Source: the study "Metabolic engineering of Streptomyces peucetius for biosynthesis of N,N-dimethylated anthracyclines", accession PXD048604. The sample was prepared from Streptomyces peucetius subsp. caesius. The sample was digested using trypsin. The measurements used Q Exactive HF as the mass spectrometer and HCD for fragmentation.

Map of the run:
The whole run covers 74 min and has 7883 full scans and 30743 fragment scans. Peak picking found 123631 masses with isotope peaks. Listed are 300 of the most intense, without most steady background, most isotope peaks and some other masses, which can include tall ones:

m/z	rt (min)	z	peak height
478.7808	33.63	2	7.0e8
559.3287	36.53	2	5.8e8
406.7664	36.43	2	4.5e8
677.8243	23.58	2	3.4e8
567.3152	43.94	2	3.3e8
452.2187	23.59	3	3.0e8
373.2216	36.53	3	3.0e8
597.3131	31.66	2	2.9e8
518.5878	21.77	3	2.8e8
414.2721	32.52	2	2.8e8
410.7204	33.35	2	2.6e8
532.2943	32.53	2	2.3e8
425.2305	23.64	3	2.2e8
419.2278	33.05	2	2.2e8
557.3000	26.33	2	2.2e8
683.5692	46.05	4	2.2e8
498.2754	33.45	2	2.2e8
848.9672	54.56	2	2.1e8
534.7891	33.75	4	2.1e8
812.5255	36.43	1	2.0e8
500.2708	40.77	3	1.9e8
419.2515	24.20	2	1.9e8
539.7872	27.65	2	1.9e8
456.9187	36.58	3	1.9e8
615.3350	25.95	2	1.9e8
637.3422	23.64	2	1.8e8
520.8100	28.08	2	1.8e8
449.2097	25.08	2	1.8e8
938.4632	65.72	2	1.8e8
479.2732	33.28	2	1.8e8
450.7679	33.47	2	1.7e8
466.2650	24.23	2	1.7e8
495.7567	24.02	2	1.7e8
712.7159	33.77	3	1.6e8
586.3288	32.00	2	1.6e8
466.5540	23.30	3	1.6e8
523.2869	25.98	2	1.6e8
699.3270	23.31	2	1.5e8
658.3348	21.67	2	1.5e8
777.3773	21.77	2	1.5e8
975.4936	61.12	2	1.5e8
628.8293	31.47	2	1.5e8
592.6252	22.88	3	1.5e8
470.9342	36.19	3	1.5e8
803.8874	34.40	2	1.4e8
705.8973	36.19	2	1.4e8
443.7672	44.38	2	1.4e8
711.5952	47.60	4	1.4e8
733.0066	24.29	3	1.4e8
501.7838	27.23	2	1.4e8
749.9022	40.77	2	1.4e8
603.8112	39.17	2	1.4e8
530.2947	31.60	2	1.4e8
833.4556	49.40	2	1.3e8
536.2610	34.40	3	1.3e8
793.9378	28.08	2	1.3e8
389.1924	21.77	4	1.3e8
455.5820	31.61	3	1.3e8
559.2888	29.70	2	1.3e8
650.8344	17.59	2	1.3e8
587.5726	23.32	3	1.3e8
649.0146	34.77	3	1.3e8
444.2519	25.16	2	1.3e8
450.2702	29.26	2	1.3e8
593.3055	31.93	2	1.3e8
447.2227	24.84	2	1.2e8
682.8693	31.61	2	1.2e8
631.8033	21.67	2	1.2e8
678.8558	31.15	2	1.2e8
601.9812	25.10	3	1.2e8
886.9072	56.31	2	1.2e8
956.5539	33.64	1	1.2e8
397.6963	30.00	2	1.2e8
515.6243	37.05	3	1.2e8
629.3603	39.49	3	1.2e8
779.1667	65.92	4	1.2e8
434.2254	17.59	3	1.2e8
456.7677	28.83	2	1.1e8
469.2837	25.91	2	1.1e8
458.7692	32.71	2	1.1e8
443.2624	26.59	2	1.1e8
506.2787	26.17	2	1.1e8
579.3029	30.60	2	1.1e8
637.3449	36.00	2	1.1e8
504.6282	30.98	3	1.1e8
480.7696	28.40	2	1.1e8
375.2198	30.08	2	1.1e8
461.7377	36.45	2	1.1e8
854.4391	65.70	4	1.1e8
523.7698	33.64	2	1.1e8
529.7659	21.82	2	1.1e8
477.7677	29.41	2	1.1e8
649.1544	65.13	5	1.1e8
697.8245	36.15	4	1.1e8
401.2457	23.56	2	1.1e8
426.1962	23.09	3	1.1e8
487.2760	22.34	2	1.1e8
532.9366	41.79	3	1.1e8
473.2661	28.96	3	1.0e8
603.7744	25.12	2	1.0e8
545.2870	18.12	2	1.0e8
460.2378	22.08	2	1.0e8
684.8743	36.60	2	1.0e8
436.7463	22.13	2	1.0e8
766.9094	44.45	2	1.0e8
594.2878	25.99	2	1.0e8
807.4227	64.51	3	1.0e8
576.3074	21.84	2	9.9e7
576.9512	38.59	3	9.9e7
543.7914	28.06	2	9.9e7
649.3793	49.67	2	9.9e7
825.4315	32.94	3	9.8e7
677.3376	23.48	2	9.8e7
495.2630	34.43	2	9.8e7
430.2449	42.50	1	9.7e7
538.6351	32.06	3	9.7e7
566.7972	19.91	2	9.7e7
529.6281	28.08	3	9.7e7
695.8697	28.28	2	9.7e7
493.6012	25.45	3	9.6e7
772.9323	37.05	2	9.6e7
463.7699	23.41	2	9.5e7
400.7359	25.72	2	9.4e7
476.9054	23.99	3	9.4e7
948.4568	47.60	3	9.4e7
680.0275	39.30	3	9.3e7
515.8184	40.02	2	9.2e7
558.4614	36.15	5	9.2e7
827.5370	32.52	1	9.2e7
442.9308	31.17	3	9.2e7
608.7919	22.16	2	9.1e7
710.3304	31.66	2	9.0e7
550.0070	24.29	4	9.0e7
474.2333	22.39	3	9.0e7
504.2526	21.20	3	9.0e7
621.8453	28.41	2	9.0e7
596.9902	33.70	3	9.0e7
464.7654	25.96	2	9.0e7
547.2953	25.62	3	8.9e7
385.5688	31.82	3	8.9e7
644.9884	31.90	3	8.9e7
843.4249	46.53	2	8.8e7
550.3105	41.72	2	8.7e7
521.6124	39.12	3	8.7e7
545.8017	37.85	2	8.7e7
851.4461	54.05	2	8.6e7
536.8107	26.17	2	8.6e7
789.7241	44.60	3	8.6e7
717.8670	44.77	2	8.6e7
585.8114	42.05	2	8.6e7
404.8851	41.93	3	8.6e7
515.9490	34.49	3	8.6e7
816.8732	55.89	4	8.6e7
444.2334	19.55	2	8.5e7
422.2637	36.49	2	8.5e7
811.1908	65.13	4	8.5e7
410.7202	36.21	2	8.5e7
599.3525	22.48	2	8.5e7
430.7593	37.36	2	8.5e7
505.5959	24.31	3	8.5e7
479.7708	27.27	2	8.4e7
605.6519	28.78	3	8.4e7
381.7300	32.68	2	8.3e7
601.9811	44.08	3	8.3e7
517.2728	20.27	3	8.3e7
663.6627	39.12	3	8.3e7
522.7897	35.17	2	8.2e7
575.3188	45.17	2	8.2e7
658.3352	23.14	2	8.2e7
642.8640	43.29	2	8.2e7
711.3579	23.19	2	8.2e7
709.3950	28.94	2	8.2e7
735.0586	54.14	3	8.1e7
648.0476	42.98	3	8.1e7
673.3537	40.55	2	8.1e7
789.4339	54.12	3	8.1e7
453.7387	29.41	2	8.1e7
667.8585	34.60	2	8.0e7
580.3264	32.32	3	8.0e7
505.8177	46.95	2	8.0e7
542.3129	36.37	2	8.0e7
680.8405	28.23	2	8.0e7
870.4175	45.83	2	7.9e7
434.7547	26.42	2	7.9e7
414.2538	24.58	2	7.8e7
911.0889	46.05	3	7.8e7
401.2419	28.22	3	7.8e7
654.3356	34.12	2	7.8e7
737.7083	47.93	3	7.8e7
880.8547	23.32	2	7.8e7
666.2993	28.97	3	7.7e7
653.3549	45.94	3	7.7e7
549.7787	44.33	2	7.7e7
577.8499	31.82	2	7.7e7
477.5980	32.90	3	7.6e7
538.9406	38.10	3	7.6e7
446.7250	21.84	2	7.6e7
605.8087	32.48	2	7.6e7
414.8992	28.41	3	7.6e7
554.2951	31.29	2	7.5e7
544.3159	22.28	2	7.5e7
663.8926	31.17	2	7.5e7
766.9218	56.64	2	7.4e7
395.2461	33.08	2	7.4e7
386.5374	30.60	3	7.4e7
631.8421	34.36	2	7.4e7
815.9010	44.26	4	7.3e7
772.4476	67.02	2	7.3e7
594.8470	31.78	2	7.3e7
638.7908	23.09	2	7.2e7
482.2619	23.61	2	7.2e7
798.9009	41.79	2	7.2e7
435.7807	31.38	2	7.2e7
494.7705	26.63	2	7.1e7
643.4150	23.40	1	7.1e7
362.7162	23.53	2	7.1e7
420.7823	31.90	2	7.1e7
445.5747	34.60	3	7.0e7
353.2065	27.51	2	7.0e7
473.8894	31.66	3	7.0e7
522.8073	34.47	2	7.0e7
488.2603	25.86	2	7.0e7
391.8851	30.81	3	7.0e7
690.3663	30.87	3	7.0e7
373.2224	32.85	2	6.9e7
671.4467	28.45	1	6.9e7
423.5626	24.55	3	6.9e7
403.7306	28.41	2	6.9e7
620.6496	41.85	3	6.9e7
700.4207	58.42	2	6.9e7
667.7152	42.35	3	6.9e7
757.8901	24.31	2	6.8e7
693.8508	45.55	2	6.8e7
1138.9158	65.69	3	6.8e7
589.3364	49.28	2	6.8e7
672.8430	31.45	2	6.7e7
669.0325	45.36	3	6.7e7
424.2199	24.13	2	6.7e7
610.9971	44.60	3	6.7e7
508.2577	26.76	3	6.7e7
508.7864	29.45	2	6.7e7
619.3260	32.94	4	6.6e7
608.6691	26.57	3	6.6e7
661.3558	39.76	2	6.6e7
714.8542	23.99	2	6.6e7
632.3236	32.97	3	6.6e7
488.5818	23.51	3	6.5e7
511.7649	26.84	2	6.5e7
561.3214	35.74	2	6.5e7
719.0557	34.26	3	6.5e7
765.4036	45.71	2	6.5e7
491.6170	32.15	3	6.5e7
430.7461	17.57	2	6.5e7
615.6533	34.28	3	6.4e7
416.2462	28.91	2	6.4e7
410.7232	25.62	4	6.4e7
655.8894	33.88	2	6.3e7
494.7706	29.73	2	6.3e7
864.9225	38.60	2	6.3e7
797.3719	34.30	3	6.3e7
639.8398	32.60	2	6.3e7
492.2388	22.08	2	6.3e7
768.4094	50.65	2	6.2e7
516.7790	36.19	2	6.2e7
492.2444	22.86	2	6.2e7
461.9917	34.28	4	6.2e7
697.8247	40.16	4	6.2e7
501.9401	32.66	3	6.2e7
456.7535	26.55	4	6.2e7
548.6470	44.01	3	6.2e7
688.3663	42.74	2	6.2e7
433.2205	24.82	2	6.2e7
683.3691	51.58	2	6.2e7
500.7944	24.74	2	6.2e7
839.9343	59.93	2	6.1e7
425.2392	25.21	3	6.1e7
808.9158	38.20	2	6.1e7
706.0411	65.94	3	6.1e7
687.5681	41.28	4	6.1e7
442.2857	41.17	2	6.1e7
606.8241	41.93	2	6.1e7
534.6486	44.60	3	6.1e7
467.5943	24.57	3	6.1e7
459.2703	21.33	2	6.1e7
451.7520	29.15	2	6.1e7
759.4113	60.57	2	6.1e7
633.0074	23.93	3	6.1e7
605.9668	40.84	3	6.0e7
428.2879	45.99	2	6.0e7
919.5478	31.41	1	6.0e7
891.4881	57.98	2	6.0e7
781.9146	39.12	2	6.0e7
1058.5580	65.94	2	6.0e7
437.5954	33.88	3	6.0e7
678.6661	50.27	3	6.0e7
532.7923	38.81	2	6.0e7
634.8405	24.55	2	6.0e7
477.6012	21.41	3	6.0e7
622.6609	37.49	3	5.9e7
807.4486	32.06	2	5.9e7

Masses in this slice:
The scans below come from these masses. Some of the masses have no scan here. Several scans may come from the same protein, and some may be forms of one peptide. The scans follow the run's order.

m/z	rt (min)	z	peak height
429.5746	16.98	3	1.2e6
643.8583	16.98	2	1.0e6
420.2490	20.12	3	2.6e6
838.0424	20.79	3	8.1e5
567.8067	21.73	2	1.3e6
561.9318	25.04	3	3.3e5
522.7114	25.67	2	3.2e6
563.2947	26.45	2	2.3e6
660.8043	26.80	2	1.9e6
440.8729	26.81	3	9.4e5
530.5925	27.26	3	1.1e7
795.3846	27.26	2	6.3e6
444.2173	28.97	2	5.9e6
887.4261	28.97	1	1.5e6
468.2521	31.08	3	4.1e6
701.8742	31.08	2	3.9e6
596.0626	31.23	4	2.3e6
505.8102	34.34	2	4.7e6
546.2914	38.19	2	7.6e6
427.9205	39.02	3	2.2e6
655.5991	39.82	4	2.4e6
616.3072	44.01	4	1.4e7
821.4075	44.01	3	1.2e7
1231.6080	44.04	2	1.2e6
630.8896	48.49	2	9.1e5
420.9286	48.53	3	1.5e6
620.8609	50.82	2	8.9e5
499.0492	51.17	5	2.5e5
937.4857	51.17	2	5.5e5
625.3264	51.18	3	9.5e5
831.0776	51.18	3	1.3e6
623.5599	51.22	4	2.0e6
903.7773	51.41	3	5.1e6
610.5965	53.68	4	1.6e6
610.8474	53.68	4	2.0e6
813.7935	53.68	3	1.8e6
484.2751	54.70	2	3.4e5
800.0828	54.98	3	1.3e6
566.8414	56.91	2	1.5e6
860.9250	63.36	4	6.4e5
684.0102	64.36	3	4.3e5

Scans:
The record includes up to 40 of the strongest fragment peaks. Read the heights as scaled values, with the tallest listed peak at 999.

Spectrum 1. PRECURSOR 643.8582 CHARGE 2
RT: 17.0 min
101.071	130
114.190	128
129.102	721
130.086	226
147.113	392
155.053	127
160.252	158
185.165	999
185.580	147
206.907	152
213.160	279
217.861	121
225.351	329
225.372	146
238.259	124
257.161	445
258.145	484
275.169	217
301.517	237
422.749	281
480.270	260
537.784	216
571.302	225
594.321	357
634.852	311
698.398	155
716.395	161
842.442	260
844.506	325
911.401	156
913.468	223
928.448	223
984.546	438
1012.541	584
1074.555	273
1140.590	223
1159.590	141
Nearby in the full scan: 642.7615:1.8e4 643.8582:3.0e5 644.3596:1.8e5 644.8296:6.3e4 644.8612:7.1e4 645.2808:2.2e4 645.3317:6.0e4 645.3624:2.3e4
Fragment assignments:
- y1 +K, 147.113
- y2 +Q, 275.169
- y6, 716.395
- y7 +K, 844.506
- y7++, 422.749
- y8++ +D, 480.270
- y9 +D, 1074.555
- y9++, 537.784
- y10++ +L, 594.321
- b2 +VL, 213.160
- b5 +DDK, 571.302
- b7 +RD, 842.442
- b8 +A, 913.468
- b9 +V, 1012.541
- b10 +Q, 1140.590
- y1-H2O, 129.102
- y1-NH3, 130.086
- y2-H2O, 257.161
- y2-NH3, 258.145
- y6-H2O, 698.398
- a2, 185.165
- a9, 984.546
- precursor-H2O++, 634.852
- Imm-Q, 101.071
Candidates:
#1 VLDDKRDAVQK	confident
Protein: Histidine--tRNA ligase (hisS, A0ABY6I290)

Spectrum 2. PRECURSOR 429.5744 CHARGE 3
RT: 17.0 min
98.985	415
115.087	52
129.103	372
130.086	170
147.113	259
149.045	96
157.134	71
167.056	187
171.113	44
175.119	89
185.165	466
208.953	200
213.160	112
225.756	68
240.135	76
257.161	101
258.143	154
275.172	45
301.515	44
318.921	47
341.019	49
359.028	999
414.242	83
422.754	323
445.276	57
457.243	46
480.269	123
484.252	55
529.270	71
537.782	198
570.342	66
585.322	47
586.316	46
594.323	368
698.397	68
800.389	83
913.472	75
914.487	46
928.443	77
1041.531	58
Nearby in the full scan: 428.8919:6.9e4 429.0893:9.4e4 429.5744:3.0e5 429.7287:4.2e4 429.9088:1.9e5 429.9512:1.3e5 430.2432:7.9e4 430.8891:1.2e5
Same neutral mass as scan 1, in a different charge state and at about the same time. Recurring here: scan 1's b2, b8, y1, y2, y7++, y8++, y9++ and y10++.
Fragment assignments:
- y1 +K, 147.113
- y2 +Q, 275.172
- y4 +AV, 445.276
- y7++ +KRD, 422.754
- y8++ +D, 480.269
- y9++ +D, 537.782
- y10++ +L, 594.323
- b2 +VL, 213.160
- b8, 913.472
- b8++, 457.243
- y1-H2O, 129.103
- y1-NH3, 130.086
- y2-H2O, 257.161
- y2-NH3, 258.143
- y6-H2O, 698.397
- y7-NH3++, 414.242
- y9-NH3++, 529.270
- y10-H2O++, 585.322
- a2, 185.165
- int(AV), 171.113
Candidates:
#1 VLDDKRDAVQK	confident
Protein: Histidine--tRNA ligase (hisS, A0ABY6I290)

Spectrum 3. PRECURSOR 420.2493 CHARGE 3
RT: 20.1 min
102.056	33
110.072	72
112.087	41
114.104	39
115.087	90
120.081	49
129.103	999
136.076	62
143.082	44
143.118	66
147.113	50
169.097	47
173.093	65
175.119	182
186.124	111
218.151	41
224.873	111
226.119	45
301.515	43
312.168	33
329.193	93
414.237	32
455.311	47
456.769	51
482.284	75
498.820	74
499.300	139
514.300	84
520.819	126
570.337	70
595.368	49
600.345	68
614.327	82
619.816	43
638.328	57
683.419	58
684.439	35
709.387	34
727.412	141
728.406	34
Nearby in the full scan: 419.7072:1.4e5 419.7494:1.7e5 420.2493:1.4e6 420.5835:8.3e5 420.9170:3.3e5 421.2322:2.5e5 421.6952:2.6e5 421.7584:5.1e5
Fragment assignments: -
Candidates: no reliable match

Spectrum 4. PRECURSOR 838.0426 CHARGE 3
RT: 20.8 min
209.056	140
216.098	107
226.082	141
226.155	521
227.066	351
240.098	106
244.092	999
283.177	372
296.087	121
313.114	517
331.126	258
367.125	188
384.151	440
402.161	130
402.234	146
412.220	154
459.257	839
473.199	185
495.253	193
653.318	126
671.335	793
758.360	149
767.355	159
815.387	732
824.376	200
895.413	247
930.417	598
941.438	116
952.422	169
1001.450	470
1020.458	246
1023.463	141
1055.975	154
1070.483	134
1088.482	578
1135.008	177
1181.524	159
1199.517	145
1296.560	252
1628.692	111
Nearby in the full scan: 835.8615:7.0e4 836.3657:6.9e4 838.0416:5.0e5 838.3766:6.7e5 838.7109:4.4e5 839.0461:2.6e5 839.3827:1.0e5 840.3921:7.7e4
Fragment assignments:
- y4, 402.234
- y5 +G, 459.257
- y7 +PD, 671.335
- y8 +S, 758.360
- y9 +G, 815.387
- y10 +D, 930.417
- y11 +A, 1001.450
- y12 +S, 1088.482
- y17, 1628.692
- y21++, 1020.458
- y22++ +A, 1055.975
- y24++ +SA, 1135.008
- b2 +DQ, 244.092
- b3 +S, 331.126
- b4 +A, 402.161
- b5 +A, 473.199
- b10, 941.438
- b13 +PEE, 1296.560
- y7-H2O, 653.318
- y12-H2O, 1070.483
- y13-NH3, 1199.517
- b2-H2O, 226.082
- b2-NH3, 227.066
- b3-H2O, 313.114
- b4-H2O, 384.151
- a2, 216.098
- int(PK), 226.155
- int(GPK), 283.177
- int(GPKE), 412.220
- int(PDGPK), 495.253
Candidates:
#1 DQSAAGPKEGPEEQSADGSPDGPKGT	confident

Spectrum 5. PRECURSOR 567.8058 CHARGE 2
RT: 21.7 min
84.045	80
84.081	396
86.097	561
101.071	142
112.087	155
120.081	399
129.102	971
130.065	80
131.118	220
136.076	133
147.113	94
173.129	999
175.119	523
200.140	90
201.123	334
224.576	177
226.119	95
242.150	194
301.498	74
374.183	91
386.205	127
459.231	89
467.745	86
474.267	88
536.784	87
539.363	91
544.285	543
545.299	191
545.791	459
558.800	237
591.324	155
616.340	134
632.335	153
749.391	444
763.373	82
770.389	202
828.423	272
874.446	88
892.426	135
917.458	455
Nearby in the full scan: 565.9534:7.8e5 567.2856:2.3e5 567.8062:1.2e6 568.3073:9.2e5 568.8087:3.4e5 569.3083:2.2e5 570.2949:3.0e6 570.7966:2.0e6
Fragment assignments:
- y1 +R, 175.119
- y6, 544.285
- y9++ +FSR, 467.745
- b2 +TV, 201.123
- b5 +FSR, 591.324
- y8-NH3, 770.389
- y9-NH3, 917.458
- y9-NH3++, 459.231
- a2, 173.129
- precursor-H2O++, 558.800
- Imm-R-NH3, 112.087
- Imm-F, 120.081
Candidates:
#1 TVFSRPGGGTR	probable

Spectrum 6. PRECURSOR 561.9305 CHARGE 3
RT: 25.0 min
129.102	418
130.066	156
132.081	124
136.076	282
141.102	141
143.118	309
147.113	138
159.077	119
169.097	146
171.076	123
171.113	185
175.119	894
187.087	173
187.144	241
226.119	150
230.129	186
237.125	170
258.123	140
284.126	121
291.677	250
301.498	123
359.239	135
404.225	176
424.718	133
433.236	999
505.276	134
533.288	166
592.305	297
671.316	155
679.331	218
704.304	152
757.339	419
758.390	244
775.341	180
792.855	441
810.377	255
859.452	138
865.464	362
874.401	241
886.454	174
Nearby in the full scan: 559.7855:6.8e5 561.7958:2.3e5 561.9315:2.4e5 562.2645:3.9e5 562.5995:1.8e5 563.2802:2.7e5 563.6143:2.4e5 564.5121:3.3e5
Fragment assignments:
- y1 +R, 175.119
- y4 +SAA, 404.225
- y5 +T, 505.276
- y6 +S, 592.305
- y7 +S, 679.331
- y8 +M, 810.377
- y12++, 671.316
- y14++ +GD, 757.339
- y15++ +A, 792.855
- b2 +VA, 171.113
- b8, 874.401
- a2, 143.118
- int(SA), 159.077
- Imm-Y, 136.076
Candidates:
#1 VAGDRYPDMSSTSAAR	confident

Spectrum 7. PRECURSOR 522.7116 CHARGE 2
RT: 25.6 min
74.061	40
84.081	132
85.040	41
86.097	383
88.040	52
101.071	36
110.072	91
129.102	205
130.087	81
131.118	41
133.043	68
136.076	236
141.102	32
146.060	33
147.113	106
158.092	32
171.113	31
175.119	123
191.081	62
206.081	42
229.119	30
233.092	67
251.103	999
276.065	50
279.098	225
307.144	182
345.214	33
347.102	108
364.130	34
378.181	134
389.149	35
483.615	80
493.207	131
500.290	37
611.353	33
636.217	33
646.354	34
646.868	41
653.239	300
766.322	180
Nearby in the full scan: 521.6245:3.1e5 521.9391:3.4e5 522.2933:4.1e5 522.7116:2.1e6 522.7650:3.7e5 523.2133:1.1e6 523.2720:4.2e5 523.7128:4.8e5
Fragment assignments:
- y1 +K, 147.113
- y2 +C[Carbamidomethyl], 307.144
- y3 +A, 378.181
- y4 +D, 493.207
- y5 +C[Carbamidomethyl], 653.239
- y6 +L, 766.322
- b2 +DY, 279.098
- y1-H2O, 129.102
- y1-NH3, 130.087
- y5-NH3, 636.217
- a1, 88.040
- a2, 251.103
- int(C[Carbamidomethyl]D), 276.065
- int(C[Carbamidomethyl]DA), 347.102
- int(LC[Carbamidomethyl]D), 389.149
- Imm-K-NH3, 84.081
- Imm-L/I, 86.097
- Imm-C(cam), 133.043
- Imm-Y, 136.076
Candidates:
#1 DYLC[Carbamidomethyl]DAC[Carbamidomethyl]K	confident
Protein: Histidine--tRNA ligase (hisS, A0ABY6I290)

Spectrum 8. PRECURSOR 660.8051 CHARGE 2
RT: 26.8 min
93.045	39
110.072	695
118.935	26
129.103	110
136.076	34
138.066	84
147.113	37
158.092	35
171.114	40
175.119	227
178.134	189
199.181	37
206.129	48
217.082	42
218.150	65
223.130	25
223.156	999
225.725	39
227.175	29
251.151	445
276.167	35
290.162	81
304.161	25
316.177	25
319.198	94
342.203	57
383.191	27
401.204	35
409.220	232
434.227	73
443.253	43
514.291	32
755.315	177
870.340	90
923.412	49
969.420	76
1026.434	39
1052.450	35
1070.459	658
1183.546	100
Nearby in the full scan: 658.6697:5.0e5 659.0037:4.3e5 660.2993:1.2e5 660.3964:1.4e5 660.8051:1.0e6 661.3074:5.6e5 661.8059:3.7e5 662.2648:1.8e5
Fragment assignments:
- y1 +R, 175.119
- y3 +AY, 409.220
- y6 +C[Carbamidomethyl]AD, 755.315
- y7 +D, 870.340
- y9 +TV, 1070.459
- y10 +I, 1183.546
- b2 +HI, 251.151
- y1-NH3, 158.092
- y9-H2O, 1052.450
- a2, 223.156
- Imm-H, 110.072
- Imm-Y, 136.076
Candidates:
#1 HITVDC[Carbamidomethyl]ADAYR	confident

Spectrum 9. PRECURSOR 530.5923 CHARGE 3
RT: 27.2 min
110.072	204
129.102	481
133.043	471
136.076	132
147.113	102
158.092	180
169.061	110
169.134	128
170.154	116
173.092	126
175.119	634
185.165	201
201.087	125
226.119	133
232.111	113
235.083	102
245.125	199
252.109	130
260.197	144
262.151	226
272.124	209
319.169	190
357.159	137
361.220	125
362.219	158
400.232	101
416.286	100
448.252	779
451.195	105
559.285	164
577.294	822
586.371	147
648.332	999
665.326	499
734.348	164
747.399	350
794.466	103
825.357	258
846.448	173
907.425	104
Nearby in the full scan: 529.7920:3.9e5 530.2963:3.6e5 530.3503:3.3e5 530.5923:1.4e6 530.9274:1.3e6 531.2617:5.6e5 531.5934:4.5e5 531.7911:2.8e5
Fragment assignments:
- y1 +R, 175.119
- y2 +S, 262.151
- y3 +V, 361.220
- y4 +S, 448.252
- y5 +E, 577.294
- y6 +A, 648.332
- y7 +V, 747.399
- y8 +C[Carbamidomethyl], 907.425
- y1-NH3, 158.092
- y2-NH3, 245.125
- y5-H2O, 559.285
- b2-H2O, 169.061
- b7-H2O, 665.326
- b8-H2O, 825.357
- int(AE-CO), 173.092
- int(AE), 201.087
- int(PVC[Carbamidomethyl]), 357.159
- Imm-C(cam), 133.043
Candidates:
#1 EGGDKPVC[Carbamidomethyl]VAESVSR	confident
Protein: MaoC family dehydratase (OGH68_07205, A0ABY6I2R5)

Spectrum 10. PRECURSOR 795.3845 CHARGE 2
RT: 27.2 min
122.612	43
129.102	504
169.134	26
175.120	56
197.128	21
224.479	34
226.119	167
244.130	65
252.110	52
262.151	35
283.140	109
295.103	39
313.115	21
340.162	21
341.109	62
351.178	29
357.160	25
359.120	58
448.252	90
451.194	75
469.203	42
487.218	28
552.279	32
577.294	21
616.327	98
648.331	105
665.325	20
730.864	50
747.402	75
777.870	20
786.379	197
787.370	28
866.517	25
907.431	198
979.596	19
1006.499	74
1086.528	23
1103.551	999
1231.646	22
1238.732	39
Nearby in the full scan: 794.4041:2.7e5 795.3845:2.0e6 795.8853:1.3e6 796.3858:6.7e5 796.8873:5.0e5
The same neutral mass as scan 9, in a different charge state and at about the same time. The peaks in common include that scan's y1, y2, y4, y5, y6, y7 and y8.
Fragment assignments:
- y1 +R, 175.120
- y2 +S, 262.151
- y4 +SV, 448.252
- y5 +E, 577.294
- y6 +A, 648.331
- y7 +V, 747.402
- y8 +C[Carbamidomethyl], 907.431
- y9 +V, 1006.499
- y10 +P, 1103.551
- y10++, 552.279
- y11 +K, 1231.646
- y11++, 616.327
- y14++ +GGD, 730.864
- b4, 359.120
- b5 +K, 487.218
- y10-NH3, 1086.528
- b4-H2O, 341.109
- b5-H2O, 469.203
- b7-H2O, 665.325
- precursor-H2O++, 786.379
- int(PV-CO), 169.134
- int(PV), 197.128
- int(DK), 244.130
- int(PVC[Carbamidomethyl]), 357.160
Candidates:
#1 EGGDKPVC[Carbamidomethyl]VAESVSR	confident
Protein: MaoC family dehydratase (OGH68_07205, A0ABY6I2R5)

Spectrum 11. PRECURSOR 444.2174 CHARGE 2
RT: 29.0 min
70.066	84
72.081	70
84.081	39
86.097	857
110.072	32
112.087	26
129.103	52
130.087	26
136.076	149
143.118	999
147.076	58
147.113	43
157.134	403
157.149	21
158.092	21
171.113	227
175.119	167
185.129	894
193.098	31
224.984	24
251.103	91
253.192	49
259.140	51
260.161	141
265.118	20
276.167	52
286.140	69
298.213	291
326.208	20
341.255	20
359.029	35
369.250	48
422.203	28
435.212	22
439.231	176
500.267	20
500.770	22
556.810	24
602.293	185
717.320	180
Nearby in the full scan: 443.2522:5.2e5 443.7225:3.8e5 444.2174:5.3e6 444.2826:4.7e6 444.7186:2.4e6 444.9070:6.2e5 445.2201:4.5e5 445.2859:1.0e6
Fragment assignments:
- y1 +R, 175.119
- y2 +T, 276.167
- y3 +Y, 439.231
- y4 +Y, 602.293
- y5 +D, 717.320
- b2 +GL, 171.113
- b3 +D, 286.140
- y1-NH3, 158.092
- y2-NH3, 259.140
- y3-NH3, 422.203
- a2, 143.118
- precursor-H2O++, 435.212
- int(YT), 265.118
- Imm-L/I, 86.097
- Imm-R-NH3, 112.087
- Imm-Y, 136.076
Candidates:
#1 GLDYYTR	confident
Protein: Histidine--tRNA ligase (hisS, A0ABY6I290)

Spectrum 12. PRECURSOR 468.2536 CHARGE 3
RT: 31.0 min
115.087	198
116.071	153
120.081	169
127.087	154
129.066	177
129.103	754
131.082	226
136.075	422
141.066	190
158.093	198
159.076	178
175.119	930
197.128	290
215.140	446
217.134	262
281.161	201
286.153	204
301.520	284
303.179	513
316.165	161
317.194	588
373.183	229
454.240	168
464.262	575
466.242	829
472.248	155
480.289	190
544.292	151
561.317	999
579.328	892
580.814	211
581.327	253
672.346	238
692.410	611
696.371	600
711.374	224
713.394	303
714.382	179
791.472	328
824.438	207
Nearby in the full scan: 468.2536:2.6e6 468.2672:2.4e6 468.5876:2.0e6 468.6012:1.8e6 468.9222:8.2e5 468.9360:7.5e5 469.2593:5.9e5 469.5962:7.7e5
Fragment assignments:
- y1 +R, 175.119
- y3 +AA, 317.194
- y4 +F, 464.262
- y5 +P, 561.317
- y5++, 281.161
- y10++, 580.814
- b6, 714.382
- y1-NH3, 158.093
- y5-NH3, 544.292
- y6-NH3, 672.346
- b6-H2O, 696.371
- a2, 215.140
- int(PFA), 316.165
- int(RTD), 373.183
- Imm-F, 120.081
Candidates:
#1 EIVRTDQPFAAR	confident
Another precursor seems to contribute: ASGPGNKVILYGAR (3+), giving b2 159.076, y3 303.179, y4 466.242, y5 579.328, y6 692.410

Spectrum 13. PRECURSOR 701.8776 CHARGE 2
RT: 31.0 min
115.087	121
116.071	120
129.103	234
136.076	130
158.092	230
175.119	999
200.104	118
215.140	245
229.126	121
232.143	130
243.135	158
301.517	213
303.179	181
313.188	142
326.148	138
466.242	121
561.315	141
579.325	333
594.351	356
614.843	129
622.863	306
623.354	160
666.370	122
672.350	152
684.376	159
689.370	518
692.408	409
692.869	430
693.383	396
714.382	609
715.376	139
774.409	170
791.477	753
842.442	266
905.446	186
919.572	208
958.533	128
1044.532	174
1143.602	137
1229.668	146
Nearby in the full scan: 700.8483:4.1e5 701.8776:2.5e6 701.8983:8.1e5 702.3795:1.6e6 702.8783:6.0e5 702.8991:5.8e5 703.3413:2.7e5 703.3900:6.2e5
Same neutral mass as scan 12, in a different charge state and at about the same time. Shared peaks include that scan's b6, y1 and y5.
Fragment assignments:
- y1 +R, 175.119
- y5, 561.315
- y6 +Q, 689.370
- y8 +TD, 905.446
- b2 +EI, 243.135
- b6, 714.382
- b7 +Q, 842.442
- y1-NH3, 158.092
- y2-NH3, 229.126
- y6-NH3, 672.350
- y9-NH3, 1044.532
- y10-NH3, 1143.602
- a2, 215.140
- precursor-H2O++, 692.869
Candidates:
#1 EIVRTDQPFAAR	probable

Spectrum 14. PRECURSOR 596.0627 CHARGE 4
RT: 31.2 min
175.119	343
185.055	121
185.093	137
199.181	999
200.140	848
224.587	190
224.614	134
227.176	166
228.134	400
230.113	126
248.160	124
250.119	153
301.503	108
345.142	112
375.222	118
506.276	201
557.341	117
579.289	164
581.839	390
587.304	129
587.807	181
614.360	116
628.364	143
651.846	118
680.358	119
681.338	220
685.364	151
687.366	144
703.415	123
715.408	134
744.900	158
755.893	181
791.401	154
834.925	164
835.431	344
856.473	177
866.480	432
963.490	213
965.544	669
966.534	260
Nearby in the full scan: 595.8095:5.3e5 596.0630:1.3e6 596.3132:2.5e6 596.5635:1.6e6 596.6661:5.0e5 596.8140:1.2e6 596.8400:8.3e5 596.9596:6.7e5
Fragment assignments:
- y2 +TK, 248.160
- y6, 680.358
- y12++, 651.846
- y13++ +A, 687.366
- y14++ +H, 755.893
- y15++ +A, 791.401
- y16++ +S, 834.925
- y19++ +GSI, 963.490
- b2 +II, 227.176
- a2, 199.181
Candidates:
#1 IINN[Deamidated]GSISAHAPRPNSAPYTATK	likely
#2 IIN[Deamidated]NGSISAHAPRPNSAPYTATK	unlikely

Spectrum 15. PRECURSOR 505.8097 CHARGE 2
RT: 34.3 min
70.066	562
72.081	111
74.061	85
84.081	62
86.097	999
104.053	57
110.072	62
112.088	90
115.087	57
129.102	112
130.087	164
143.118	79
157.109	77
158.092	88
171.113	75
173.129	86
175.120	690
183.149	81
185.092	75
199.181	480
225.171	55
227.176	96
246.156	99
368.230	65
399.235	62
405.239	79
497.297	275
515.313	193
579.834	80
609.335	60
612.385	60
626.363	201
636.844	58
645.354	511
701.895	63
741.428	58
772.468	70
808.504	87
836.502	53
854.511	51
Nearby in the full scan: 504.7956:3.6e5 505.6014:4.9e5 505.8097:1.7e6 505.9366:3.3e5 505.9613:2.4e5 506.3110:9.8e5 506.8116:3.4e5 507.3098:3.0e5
Fragment assignments:
- y1 +R, 175.120
- y5, 612.385
- y6 +E, 741.428
- y7 +I, 854.511
- b3 +RIE, 399.235
- b5 +IN, 626.363
- b7 +PL, 836.502
- y1-H2O, 157.109
- y1-NH3, 158.092
- y3-NH3, 368.230
- b5-NH3, 609.335
- a7, 808.504
- precursor-NH3++, 497.297
- Imm-P, 70.066
- Imm-L/I, 86.097
- Imm-R-NH3, 112.088
Candidates:
#1 RIEINPLR	confident
Protein: Histidine--tRNA ligase (hisS, A0ABY6I290)

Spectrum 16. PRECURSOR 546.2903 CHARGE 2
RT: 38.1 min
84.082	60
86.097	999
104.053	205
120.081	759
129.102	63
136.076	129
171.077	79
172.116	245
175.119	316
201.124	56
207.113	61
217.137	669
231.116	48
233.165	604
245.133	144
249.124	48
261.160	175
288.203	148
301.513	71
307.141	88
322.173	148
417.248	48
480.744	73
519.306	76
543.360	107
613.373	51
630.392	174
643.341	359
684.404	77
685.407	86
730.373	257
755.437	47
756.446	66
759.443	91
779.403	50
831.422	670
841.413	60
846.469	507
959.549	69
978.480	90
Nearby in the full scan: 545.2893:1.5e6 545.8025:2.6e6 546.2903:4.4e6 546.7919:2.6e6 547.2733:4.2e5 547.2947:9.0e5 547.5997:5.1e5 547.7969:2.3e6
Fragment assignments:
- y1 +R, 175.119
- y2 +L, 288.203
- y3 +E, 417.248
- y5 +PE, 643.341
- y5++, 322.173
- y6 +S, 730.373
- y7 +T, 831.422
- b2 +IF, 261.160
- y8-H2O++, 480.744
- a2, 233.165
- int(FT), 249.124
- Imm-L/I, 86.097
- Imm-F, 120.081
Candidates:
#1 IFTSPEELR	confident
Protein: MaoC family dehydratase (OGH68_07205, A0ABY6I2R5)
Another precursor seems to contribute: MLSESGVVLR (2+), giving b2 245.133, y5 543.360, y6 630.392, y8 846.469, y9 959.549

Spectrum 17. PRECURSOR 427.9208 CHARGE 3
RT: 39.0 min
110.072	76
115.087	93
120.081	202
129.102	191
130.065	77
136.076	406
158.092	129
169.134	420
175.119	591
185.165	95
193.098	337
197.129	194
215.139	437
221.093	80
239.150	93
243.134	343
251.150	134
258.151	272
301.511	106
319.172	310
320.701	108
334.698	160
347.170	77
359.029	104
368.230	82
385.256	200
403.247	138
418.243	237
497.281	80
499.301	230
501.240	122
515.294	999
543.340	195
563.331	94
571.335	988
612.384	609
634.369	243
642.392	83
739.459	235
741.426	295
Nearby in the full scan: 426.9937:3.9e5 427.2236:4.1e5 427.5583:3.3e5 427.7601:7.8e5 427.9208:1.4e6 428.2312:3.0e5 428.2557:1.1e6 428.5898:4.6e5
Fragment assignments:
- y1 +R, 175.119
- y3 +GS, 319.172
- y4 +V, 418.243
- y5 +P, 515.294
- y5++, 258.151
- b3 +VRF, 403.247
- b5 +PA, 571.335
- b6++ +P, 334.698
- y1-NH3, 158.092
- y5-H2O, 497.281
- b2-NH3, 239.150
- b2-NH3++, 120.081
- a5, 543.340
- int(PV-CO), 169.134
- int(PV), 197.129
Candidates:
#1 VRFPAPVPVGSR	confident
Protein: MaoC family dehydratase (OGH68_07205, A0ABY6I2R5)

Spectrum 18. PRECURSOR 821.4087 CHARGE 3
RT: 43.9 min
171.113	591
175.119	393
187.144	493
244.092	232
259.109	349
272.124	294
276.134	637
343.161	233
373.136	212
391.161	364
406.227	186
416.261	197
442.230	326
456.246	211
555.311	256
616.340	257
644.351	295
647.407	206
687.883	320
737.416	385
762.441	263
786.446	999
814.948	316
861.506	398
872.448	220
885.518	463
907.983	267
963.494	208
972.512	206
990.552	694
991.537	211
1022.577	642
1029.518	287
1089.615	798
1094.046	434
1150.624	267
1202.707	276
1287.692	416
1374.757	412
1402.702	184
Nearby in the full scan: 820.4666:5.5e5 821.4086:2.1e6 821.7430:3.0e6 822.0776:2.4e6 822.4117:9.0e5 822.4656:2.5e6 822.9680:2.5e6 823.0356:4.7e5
Fragment assignments:
- y1 +R, 175.119
- y3 +IQ, 416.261
- y5 +AE, 616.340
- y7 +GL, 786.446
- y8 +V, 885.518
- y9 +H, 1022.577
- y10 +Q, 1150.624
- y11 +H, 1287.692
- y11++, 644.351
- y12 +D, 1402.702
- y14++ +LL, 814.948
- y15++ +D, 872.448
- y16++ +A, 907.983
- y19++ +DEQ, 1094.046
- b2 +FQ, 276.134
- b3 +D, 391.161
- y17-NH3++, 963.494
- b2-NH3, 259.109
- int(GL), 171.113
- int(QD), 244.092
- int(QDE), 373.136
- int(AEIQ), 442.230
Candidates:
#1 FQDEQADLLDHQHVGLAEIQR	confident

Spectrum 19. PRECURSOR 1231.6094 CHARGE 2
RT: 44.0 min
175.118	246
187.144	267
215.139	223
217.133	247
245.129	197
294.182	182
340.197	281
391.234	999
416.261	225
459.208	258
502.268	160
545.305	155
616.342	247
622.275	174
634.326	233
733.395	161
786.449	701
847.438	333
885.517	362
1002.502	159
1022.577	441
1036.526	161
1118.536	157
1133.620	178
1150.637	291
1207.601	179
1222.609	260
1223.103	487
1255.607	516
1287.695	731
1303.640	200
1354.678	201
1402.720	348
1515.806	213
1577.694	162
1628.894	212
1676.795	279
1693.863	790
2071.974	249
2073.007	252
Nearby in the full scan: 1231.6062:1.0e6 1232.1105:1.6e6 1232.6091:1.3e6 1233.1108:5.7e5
The same neutral mass as scan 18, in a different charge state and at about the same time. Recurring here: that scan's y3, y5, y7, y8, y9, y10, y11 and y12.
Fragment assignments:
- y1 +R, 175.118
- y3 +IQ, 416.261
- y4 +E, 545.305
- y5 +A, 616.342
- y7 +GL, 786.449
- y8 +V, 885.517
- y9 +H, 1022.577
- y10 +Q, 1150.637
- y11 +H, 1287.695
- y12 +D, 1402.720
- y13 +L, 1515.806
- y14 +L, 1628.894
- y18++, 1036.526
- b13, 1577.694
- precursor-H2O++, 1222.609
- precursor-NH3++, 1223.103
Candidates:
#1 FQDEQADLLDHQHVGLAEIQR	confident

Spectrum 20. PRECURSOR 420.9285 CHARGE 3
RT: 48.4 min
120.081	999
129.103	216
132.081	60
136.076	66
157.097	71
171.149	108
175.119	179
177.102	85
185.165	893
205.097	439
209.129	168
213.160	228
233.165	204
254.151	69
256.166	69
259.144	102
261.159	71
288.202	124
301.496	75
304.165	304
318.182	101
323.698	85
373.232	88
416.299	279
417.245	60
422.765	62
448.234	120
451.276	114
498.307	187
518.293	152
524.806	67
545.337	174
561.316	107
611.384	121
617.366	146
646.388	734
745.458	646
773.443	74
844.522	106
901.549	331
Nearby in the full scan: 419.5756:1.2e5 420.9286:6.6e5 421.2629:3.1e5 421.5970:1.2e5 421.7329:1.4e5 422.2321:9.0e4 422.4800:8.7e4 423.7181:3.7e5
Fragment assignments:
- y3 +LRK, 416.299
- y4 +E, 545.337
- y5 +T, 646.388
- y5++, 323.698
- y6 +V, 745.458
- y6++, 373.232
- y7 +V, 844.522
- y7++, 422.765
- y8 +G, 901.549
- y8++, 451.276
- y9++ +F, 524.806
- b2 +VL, 213.160
- b4 +FG, 417.245
- y1-H2O, 129.103
- b5-H2O, 498.307
- a2, 185.165
- int(GV), 157.097
- int(FG-CO), 177.102
- int(FG), 205.097
- int(LF-CO), 233.165
- int(GVV), 256.166
- int(LF), 261.159
- int(FGV), 304.165
- int(LFG), 318.182
- Imm-F, 120.081
Candidates:
#1 VLFGVVTELRK	confident
Protein: Histidine--tRNA ligase (hisS, A0ABY6I290)

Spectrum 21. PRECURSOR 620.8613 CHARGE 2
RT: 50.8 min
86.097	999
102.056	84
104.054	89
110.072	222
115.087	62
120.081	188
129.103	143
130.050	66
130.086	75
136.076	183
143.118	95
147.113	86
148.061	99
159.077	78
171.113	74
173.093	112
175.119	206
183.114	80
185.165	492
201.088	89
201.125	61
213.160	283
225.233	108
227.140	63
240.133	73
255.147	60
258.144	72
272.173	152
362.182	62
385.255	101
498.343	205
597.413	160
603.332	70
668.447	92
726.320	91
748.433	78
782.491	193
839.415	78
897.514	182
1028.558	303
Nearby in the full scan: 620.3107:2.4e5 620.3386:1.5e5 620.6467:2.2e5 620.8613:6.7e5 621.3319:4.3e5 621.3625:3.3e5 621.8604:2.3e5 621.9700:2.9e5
Fragment assignments:
- y1 +R, 175.119
- y2 +P, 272.173
- y3 +L, 385.255
- y4 +L, 498.343
- y5 +V, 597.413
- y6 +A, 668.447
- y7 +N, 782.491
- y8 +D, 897.514
- y9 +M, 1028.558
- b2 +LV, 213.160
- y2-NH3, 255.147
- a2, 185.165
- int(AV-CO), 143.118
- int(AV), 171.113
- Imm-L/I, 86.097
- Imm-M, 104.054
Candidates:
#1 LVMDNAVLLPR	confident

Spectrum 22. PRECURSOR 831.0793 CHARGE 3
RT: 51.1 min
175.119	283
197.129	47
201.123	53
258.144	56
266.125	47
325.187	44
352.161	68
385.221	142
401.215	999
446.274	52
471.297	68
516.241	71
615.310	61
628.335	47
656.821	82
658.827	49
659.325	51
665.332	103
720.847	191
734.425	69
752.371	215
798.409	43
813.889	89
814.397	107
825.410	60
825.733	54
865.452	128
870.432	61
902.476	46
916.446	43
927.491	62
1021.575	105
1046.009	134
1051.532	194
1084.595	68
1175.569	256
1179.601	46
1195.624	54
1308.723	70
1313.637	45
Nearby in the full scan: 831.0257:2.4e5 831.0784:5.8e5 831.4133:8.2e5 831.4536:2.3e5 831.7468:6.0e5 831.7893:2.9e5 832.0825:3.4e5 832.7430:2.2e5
Fragment assignments:
- y1 +R, 175.119
- y3 +PE, 401.215
- y4 +D, 516.241
- y5 +V, 615.310
- y6 +H, 752.371
- y7 +I, 865.452
- y8 +W, 1051.532
- y9 +Q, 1179.601
- y10++ +H, 658.827
- b3 +RID, 385.221
- b8, 902.476
- b11 +TGD, 1175.569
- b12++ +H, 656.821
- b13++ +Q, 720.847
- b14++ +W, 813.889
- b15++ +I, 870.432
- b18++ +HVD, 1046.009
- precursor-NH3+++, 825.410
- int(HQ), 266.125
- int(HVD), 352.161
- y10++ M+1, 659.325
- b14++ M+1, 814.397
Candidates:
#1 RIDLFADATGDHQWIHVDPER	confident
Protein: MaoC family dehydratase (OGH68_07205, A0ABY6I2R5)

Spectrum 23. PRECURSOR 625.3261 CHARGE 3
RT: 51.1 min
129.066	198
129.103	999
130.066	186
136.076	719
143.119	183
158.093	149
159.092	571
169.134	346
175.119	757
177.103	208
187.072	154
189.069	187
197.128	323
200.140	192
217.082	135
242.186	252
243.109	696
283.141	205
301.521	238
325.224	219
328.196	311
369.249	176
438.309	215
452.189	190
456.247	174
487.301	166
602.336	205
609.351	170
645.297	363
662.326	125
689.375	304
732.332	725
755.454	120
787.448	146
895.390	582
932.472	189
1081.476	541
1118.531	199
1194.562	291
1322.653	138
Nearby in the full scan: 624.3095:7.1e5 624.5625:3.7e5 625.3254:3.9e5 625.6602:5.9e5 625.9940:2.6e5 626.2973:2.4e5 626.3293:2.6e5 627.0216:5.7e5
Fragment assignments:
- y1 +R, 175.119
- y5, 645.297
- y6 +S, 732.332
- y7 +Y, 895.390
- y8 +W, 1081.476
- y9 +L, 1194.562
- y10 +K, 1322.653
- b2 +AG, 129.066
- b3 +N, 243.109
- y1-NH3, 158.093
- int(PV-CO), 169.134
- int(PV), 197.128
- int(KL), 242.186
- int(PVK), 325.224
- int(LPVK), 438.309
- int(PVKLWY), 787.448
- Imm-Y, 136.076
- Imm-W, 159.092
Candidates:
#1 AGNLPVKLWYSGSYYR	confident
Protein: Histidine--tRNA ligase (hisS, A0ABY6I290)

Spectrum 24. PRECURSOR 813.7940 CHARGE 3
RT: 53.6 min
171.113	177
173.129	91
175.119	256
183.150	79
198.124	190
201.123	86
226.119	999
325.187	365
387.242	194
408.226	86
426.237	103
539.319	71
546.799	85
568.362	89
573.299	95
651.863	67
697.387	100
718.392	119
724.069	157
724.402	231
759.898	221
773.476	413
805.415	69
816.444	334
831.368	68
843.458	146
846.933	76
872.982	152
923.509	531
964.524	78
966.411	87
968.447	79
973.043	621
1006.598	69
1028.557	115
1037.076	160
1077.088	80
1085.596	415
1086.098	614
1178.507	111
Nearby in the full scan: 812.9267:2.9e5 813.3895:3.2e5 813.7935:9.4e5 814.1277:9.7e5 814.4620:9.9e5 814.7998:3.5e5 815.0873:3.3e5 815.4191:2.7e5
Fragment assignments:
- y1 +R, 175.119
- y7, 773.476
- y7++, 387.242
- y12++, 651.863
- y14++ +SE, 759.898
- y15++ +L, 816.444
- y16++ +L, 872.982
- y17++ +T, 923.509
- y18++ +V, 973.043
- y19++ +Q, 1037.076
- y20++ +P, 1085.596
- y20+++, 724.069
- b2 +LG, 171.113
- y18-NH3++, 964.524
- y19-NH3++, 1028.557
- y20-NH3++, 1077.088
- int(VT-CO), 173.129
- int(PQ-CO), 198.124
- int(VT), 201.123
- int(PQ), 226.119
- int(VPQ), 325.187
- int(PQVT), 426.237
- int(PQVTL), 539.319
- y20+++ M+1, 724.402
- y20++ M+1, 1086.098
Candidates:
#1 LGVPQVTLLSEVSVEDGTVKGRR	confident

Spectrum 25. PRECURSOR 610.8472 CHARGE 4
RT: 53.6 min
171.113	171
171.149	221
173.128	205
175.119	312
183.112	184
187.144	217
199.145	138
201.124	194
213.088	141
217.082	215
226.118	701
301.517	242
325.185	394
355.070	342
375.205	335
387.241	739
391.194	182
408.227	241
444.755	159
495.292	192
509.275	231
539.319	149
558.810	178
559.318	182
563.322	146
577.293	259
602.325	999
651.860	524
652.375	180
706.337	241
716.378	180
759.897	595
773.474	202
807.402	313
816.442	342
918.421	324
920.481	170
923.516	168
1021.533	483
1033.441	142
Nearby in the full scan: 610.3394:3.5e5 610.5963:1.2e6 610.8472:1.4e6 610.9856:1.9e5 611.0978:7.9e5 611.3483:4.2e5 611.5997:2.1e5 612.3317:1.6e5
Fragment assignments:
- y1 +R, 175.119
- y7, 773.474
- y7++, 387.241
- y8++ +D, 444.755
- y9++ +E, 509.275
- y10++ +V, 558.810
- y11++ +S, 602.325
- y12++ +V, 651.860
- y13++ +E, 716.378
- y14++ +S, 759.897
- y15++ +L, 816.442
- b2 +LG, 171.113
- b5 +VPQ, 495.292
- int(VT-CO), 173.128
- int(VT-H2O), 183.112
- int(VT), 201.124
- int(SE), 217.082
- int(PQ), 226.118
- int(VPQ), 325.185
- int(PQVTL), 539.319
Candidates:
#1 LGVPQVTLLSEVSVEDGTVKGRR with an M+1 precursor	confident

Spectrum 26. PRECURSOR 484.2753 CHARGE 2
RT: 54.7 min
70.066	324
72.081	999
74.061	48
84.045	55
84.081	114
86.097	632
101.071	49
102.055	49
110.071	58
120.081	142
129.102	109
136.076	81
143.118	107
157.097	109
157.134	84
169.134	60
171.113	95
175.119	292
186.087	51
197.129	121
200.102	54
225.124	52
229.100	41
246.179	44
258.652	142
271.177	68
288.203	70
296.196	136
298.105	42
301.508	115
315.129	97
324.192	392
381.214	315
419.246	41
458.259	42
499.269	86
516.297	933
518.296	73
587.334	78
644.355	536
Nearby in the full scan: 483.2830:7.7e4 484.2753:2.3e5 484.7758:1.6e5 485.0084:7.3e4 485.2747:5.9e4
Fragment assignments:
- y1 +R, 175.119
- y2 +L, 288.203
- y3 +M, 419.246
- y4 +P, 516.297
- y4++, 258.652
- y5 +A, 587.334
- y6 +G, 644.355
- b2 +[Gln->pyro-Glu]-QL, 225.124
- b3 +V, 324.192
- b4 +G, 381.214
- y2-NH3, 271.177
- y4-NH3, 499.269
- a1, 84.045
- a2, 197.129
- a3, 296.196
- int(VG-CO), 129.102
- int(VG), 157.097
- int(PM), 229.100
- Imm-P, 70.066
- Imm-V, 72.081
- Imm-L/I, 86.097
- Imm-Q, 101.071
Candidates:
#1 [Gln->pyro-Glu]-QLVGAPMLR	confident
Protein: Histidine--tRNA ligase (hisS, A0ABY6I290)

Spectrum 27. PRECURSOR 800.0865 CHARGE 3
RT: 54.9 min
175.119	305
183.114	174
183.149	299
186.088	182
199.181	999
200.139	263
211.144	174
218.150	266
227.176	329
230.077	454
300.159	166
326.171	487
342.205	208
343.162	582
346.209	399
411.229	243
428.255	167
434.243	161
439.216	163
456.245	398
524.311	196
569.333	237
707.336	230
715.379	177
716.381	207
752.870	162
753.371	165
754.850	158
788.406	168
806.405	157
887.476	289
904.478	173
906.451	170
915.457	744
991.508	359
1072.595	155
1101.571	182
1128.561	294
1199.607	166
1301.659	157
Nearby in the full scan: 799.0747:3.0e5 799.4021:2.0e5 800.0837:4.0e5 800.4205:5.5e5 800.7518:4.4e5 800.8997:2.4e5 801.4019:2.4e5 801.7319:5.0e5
Fragment assignments:
- y2 +AK, 218.150
- y4 +GA, 346.209
- y10, 904.478
- y11 +S, 991.508
- y12 +H, 1128.561
- y16++, 752.870
- y19++ +PLD, 915.457
- b2 +LI, 227.176
- b3 +D, 342.205
- b4 +N, 456.245
- b5 +L, 569.333
- b11, 1199.607
- y2-H2O, 200.139
- y19-H2O++, 906.451
- b4-NH3, 439.216
- a2, 199.181
- int(LP-CO), 183.149
- int(LP), 211.144
- int(DN), 230.077
- int(PLD), 326.171
- int(IDN), 343.162
- y16++ M+1, 753.371
Candidates:
#1 LIDNLPLDFGTAHSGTALTDGAAK	probable

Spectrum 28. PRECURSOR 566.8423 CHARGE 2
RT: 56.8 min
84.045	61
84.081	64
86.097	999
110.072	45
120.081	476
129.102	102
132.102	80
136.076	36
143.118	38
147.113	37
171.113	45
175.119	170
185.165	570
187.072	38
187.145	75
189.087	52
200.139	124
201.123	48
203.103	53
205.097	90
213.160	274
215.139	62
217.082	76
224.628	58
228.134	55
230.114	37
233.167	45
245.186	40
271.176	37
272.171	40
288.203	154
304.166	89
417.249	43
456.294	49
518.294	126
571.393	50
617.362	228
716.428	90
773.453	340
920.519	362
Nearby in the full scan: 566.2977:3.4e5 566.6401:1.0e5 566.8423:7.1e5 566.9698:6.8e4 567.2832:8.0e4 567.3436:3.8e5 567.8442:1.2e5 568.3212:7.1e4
Compared with scan 20, this peptide measures about 128.09 Da lighter. Shared peaks include scan 20's b2 and b4. Shifted by that mass: that scan's y3 to 288.203 (y2 here), y5 to 518.294 (y4 here), y6 to 617.362 (y5 here), y8 to 773.453 (y7 here).
Fragment assignments:
- y1 +R, 175.119
- y2 +L, 288.203
- y4 +TE, 518.294
- y5 +V, 617.362
- y7 +GV, 773.453
- y8 +F, 920.519
- b2 +VL, 213.160
- b4 +FG, 417.249
- b7 +VVT, 716.428
- y2-NH3, 271.176
- a2, 185.165
- int(VT), 201.123
- int(FG), 205.097
- int(FGV), 304.166
- Imm-E-H2O, 84.045
- Imm-L/I, 86.097
- Imm-F, 120.081
Candidates:
#1 VLFGVVTELR	confident
Protein: Histidine--tRNA ligase (hisS, A0ABY6I290)

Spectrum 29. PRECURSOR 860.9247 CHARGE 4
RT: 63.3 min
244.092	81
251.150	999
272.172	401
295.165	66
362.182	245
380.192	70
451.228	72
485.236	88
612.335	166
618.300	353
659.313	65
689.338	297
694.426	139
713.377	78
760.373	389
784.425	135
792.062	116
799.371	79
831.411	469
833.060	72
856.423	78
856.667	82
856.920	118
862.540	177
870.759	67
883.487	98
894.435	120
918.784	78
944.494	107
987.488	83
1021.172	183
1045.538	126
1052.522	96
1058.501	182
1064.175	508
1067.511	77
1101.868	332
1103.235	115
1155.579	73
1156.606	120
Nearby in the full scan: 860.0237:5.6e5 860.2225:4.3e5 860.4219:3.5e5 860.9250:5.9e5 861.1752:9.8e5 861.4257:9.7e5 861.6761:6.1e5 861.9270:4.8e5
Fragment assignments: -
Candidates: unknown

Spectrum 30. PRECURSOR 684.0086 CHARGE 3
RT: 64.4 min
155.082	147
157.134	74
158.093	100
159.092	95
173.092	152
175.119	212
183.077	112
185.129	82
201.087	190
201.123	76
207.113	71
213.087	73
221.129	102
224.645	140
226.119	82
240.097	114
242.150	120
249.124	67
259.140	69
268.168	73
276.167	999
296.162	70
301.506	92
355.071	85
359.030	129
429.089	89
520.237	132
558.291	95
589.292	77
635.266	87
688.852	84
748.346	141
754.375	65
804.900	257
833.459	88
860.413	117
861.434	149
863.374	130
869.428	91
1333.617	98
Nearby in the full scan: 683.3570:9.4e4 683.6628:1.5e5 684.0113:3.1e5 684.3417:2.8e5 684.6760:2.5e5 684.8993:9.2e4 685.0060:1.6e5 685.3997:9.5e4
Fragment assignments:
- y1 +R, 175.119
- y2 +T, 276.167
- y4 +ED, 520.237
- y5 +D, 635.266
- y6 +L, 748.346
- y7 +D, 863.374
- y12++, 754.375
- y13++ +T, 804.900
- b2 +EA, 201.087
- y1-NH3, 158.093
- y2-NH3, 259.140
- y14-NH3++, 860.413
- b2-H2O, 183.077
- b3-H2O, 296.162
- a2, 173.092
- int(AL-CO), 157.134
- int(AL), 185.129
- int(TF-CO), 221.129
- int(LQ), 242.150
- int(TF), 249.124
Candidates:
#1 EALQTFLRDLDLDEDTR	confident
Protein: Histidine--tRNA ligase (hisS, A0ABY6I290)

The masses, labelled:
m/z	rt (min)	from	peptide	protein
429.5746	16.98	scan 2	VLDDKRDAVQK	hisS
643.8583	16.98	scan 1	VLDDKRDAVQK	hisS
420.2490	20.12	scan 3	unknown	-
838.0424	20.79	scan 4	DQSAAGPKEGPEEQSADGSPDGPKGT	-
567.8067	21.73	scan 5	TVFSRPGGGTR	-
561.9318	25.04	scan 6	VAGDRYPDMSSTSAAR	-
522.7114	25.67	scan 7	DYLC[Carbamidomethyl]DAC[Carbamidomethyl]K	hisS
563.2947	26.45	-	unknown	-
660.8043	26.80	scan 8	HITVDC[Carbamidomethyl]ADAYR	-
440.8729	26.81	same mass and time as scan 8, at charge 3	HITVDC[Carbamidomethyl]ADAYR	-
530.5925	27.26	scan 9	EGGDKPVC[Carbamidomethyl]VAESVSR	MaoC family dehydratase (A0ABY6I2R5)
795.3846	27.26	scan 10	EGGDKPVC[Carbamidomethyl]VAESVSR	MaoC family dehydratase (A0ABY6I2R5)
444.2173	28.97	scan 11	GLDYYTR	hisS
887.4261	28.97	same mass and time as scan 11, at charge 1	GLDYYTR	hisS
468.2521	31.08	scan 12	EIVRTDQPFAAR	-
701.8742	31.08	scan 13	EIVRTDQPFAAR	-
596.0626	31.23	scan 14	IINN[Deamidated]GSISAHAPRPNSAPYTATK (uncertain)	-
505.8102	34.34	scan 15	RIEINPLR	hisS
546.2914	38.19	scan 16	IFTSPEELR	MaoC family dehydratase (A0ABY6I2R5)
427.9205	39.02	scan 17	VRFPAPVPVGSR	MaoC family dehydratase (A0ABY6I2R5)
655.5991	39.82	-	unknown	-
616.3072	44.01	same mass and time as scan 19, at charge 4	FQDEQADLLDHQHVGLAEIQR	-
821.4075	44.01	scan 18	FQDEQADLLDHQHVGLAEIQR	-
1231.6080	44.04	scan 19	FQDEQADLLDHQHVGLAEIQR	-
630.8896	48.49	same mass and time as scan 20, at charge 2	VLFGVVTELRK	hisS
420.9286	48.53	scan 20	VLFGVVTELRK	hisS
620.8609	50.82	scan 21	LVMDNAVLLPR	-
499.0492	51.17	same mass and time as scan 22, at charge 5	RIDLFADATGDHQWIHVDPER	MaoC family dehydratase (A0ABY6I2R5)
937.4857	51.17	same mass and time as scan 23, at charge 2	AGNLPVKLWYSGSYYR	hisS
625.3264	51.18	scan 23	AGNLPVKLWYSGSYYR	hisS
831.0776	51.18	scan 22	RIDLFADATGDHQWIHVDPER	MaoC family dehydratase (A0ABY6I2R5)
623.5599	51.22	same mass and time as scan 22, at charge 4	RIDLFADATGDHQWIHVDPER	MaoC family dehydratase (A0ABY6I2R5)
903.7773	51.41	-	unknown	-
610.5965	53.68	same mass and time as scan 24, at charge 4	LGVPQVTLLSEVSVEDGTVKGRR	-
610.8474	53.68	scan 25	LGVPQVTLLSEVSVEDGTVKGRR with an M+1 precursor	-
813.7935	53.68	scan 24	LGVPQVTLLSEVSVEDGTVKGRR	-
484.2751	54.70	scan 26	[Gln->pyro-Glu]-QLVGAPMLR	hisS
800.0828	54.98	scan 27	LIDNLPLDFGTAHSGTALTDGAAK	-
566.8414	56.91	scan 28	VLFGVVTELR	hisS
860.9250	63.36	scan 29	unknown	-
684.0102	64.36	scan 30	EALQTFLRDLDLDEDTR	hisS

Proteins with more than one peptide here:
- Scans 1, 2, 7, 11, 15, 20, 23, 26, 28 and 30: 9 peptides of Histidine--tRNA ligase (hisS, A0ABY6I290). These scans cover residues 99-114, 179-195, 197-232, 258-264 and 341-351 of its 420 residues.
- Scans 9, 10, 16, 17 and 22: 4 peptides of MaoC family dehydratase (OGH68_07205, A0ABY6I2R5). These scans cover residues 6-14, 33-53, 97-108 and 136-150 of its 153 residues.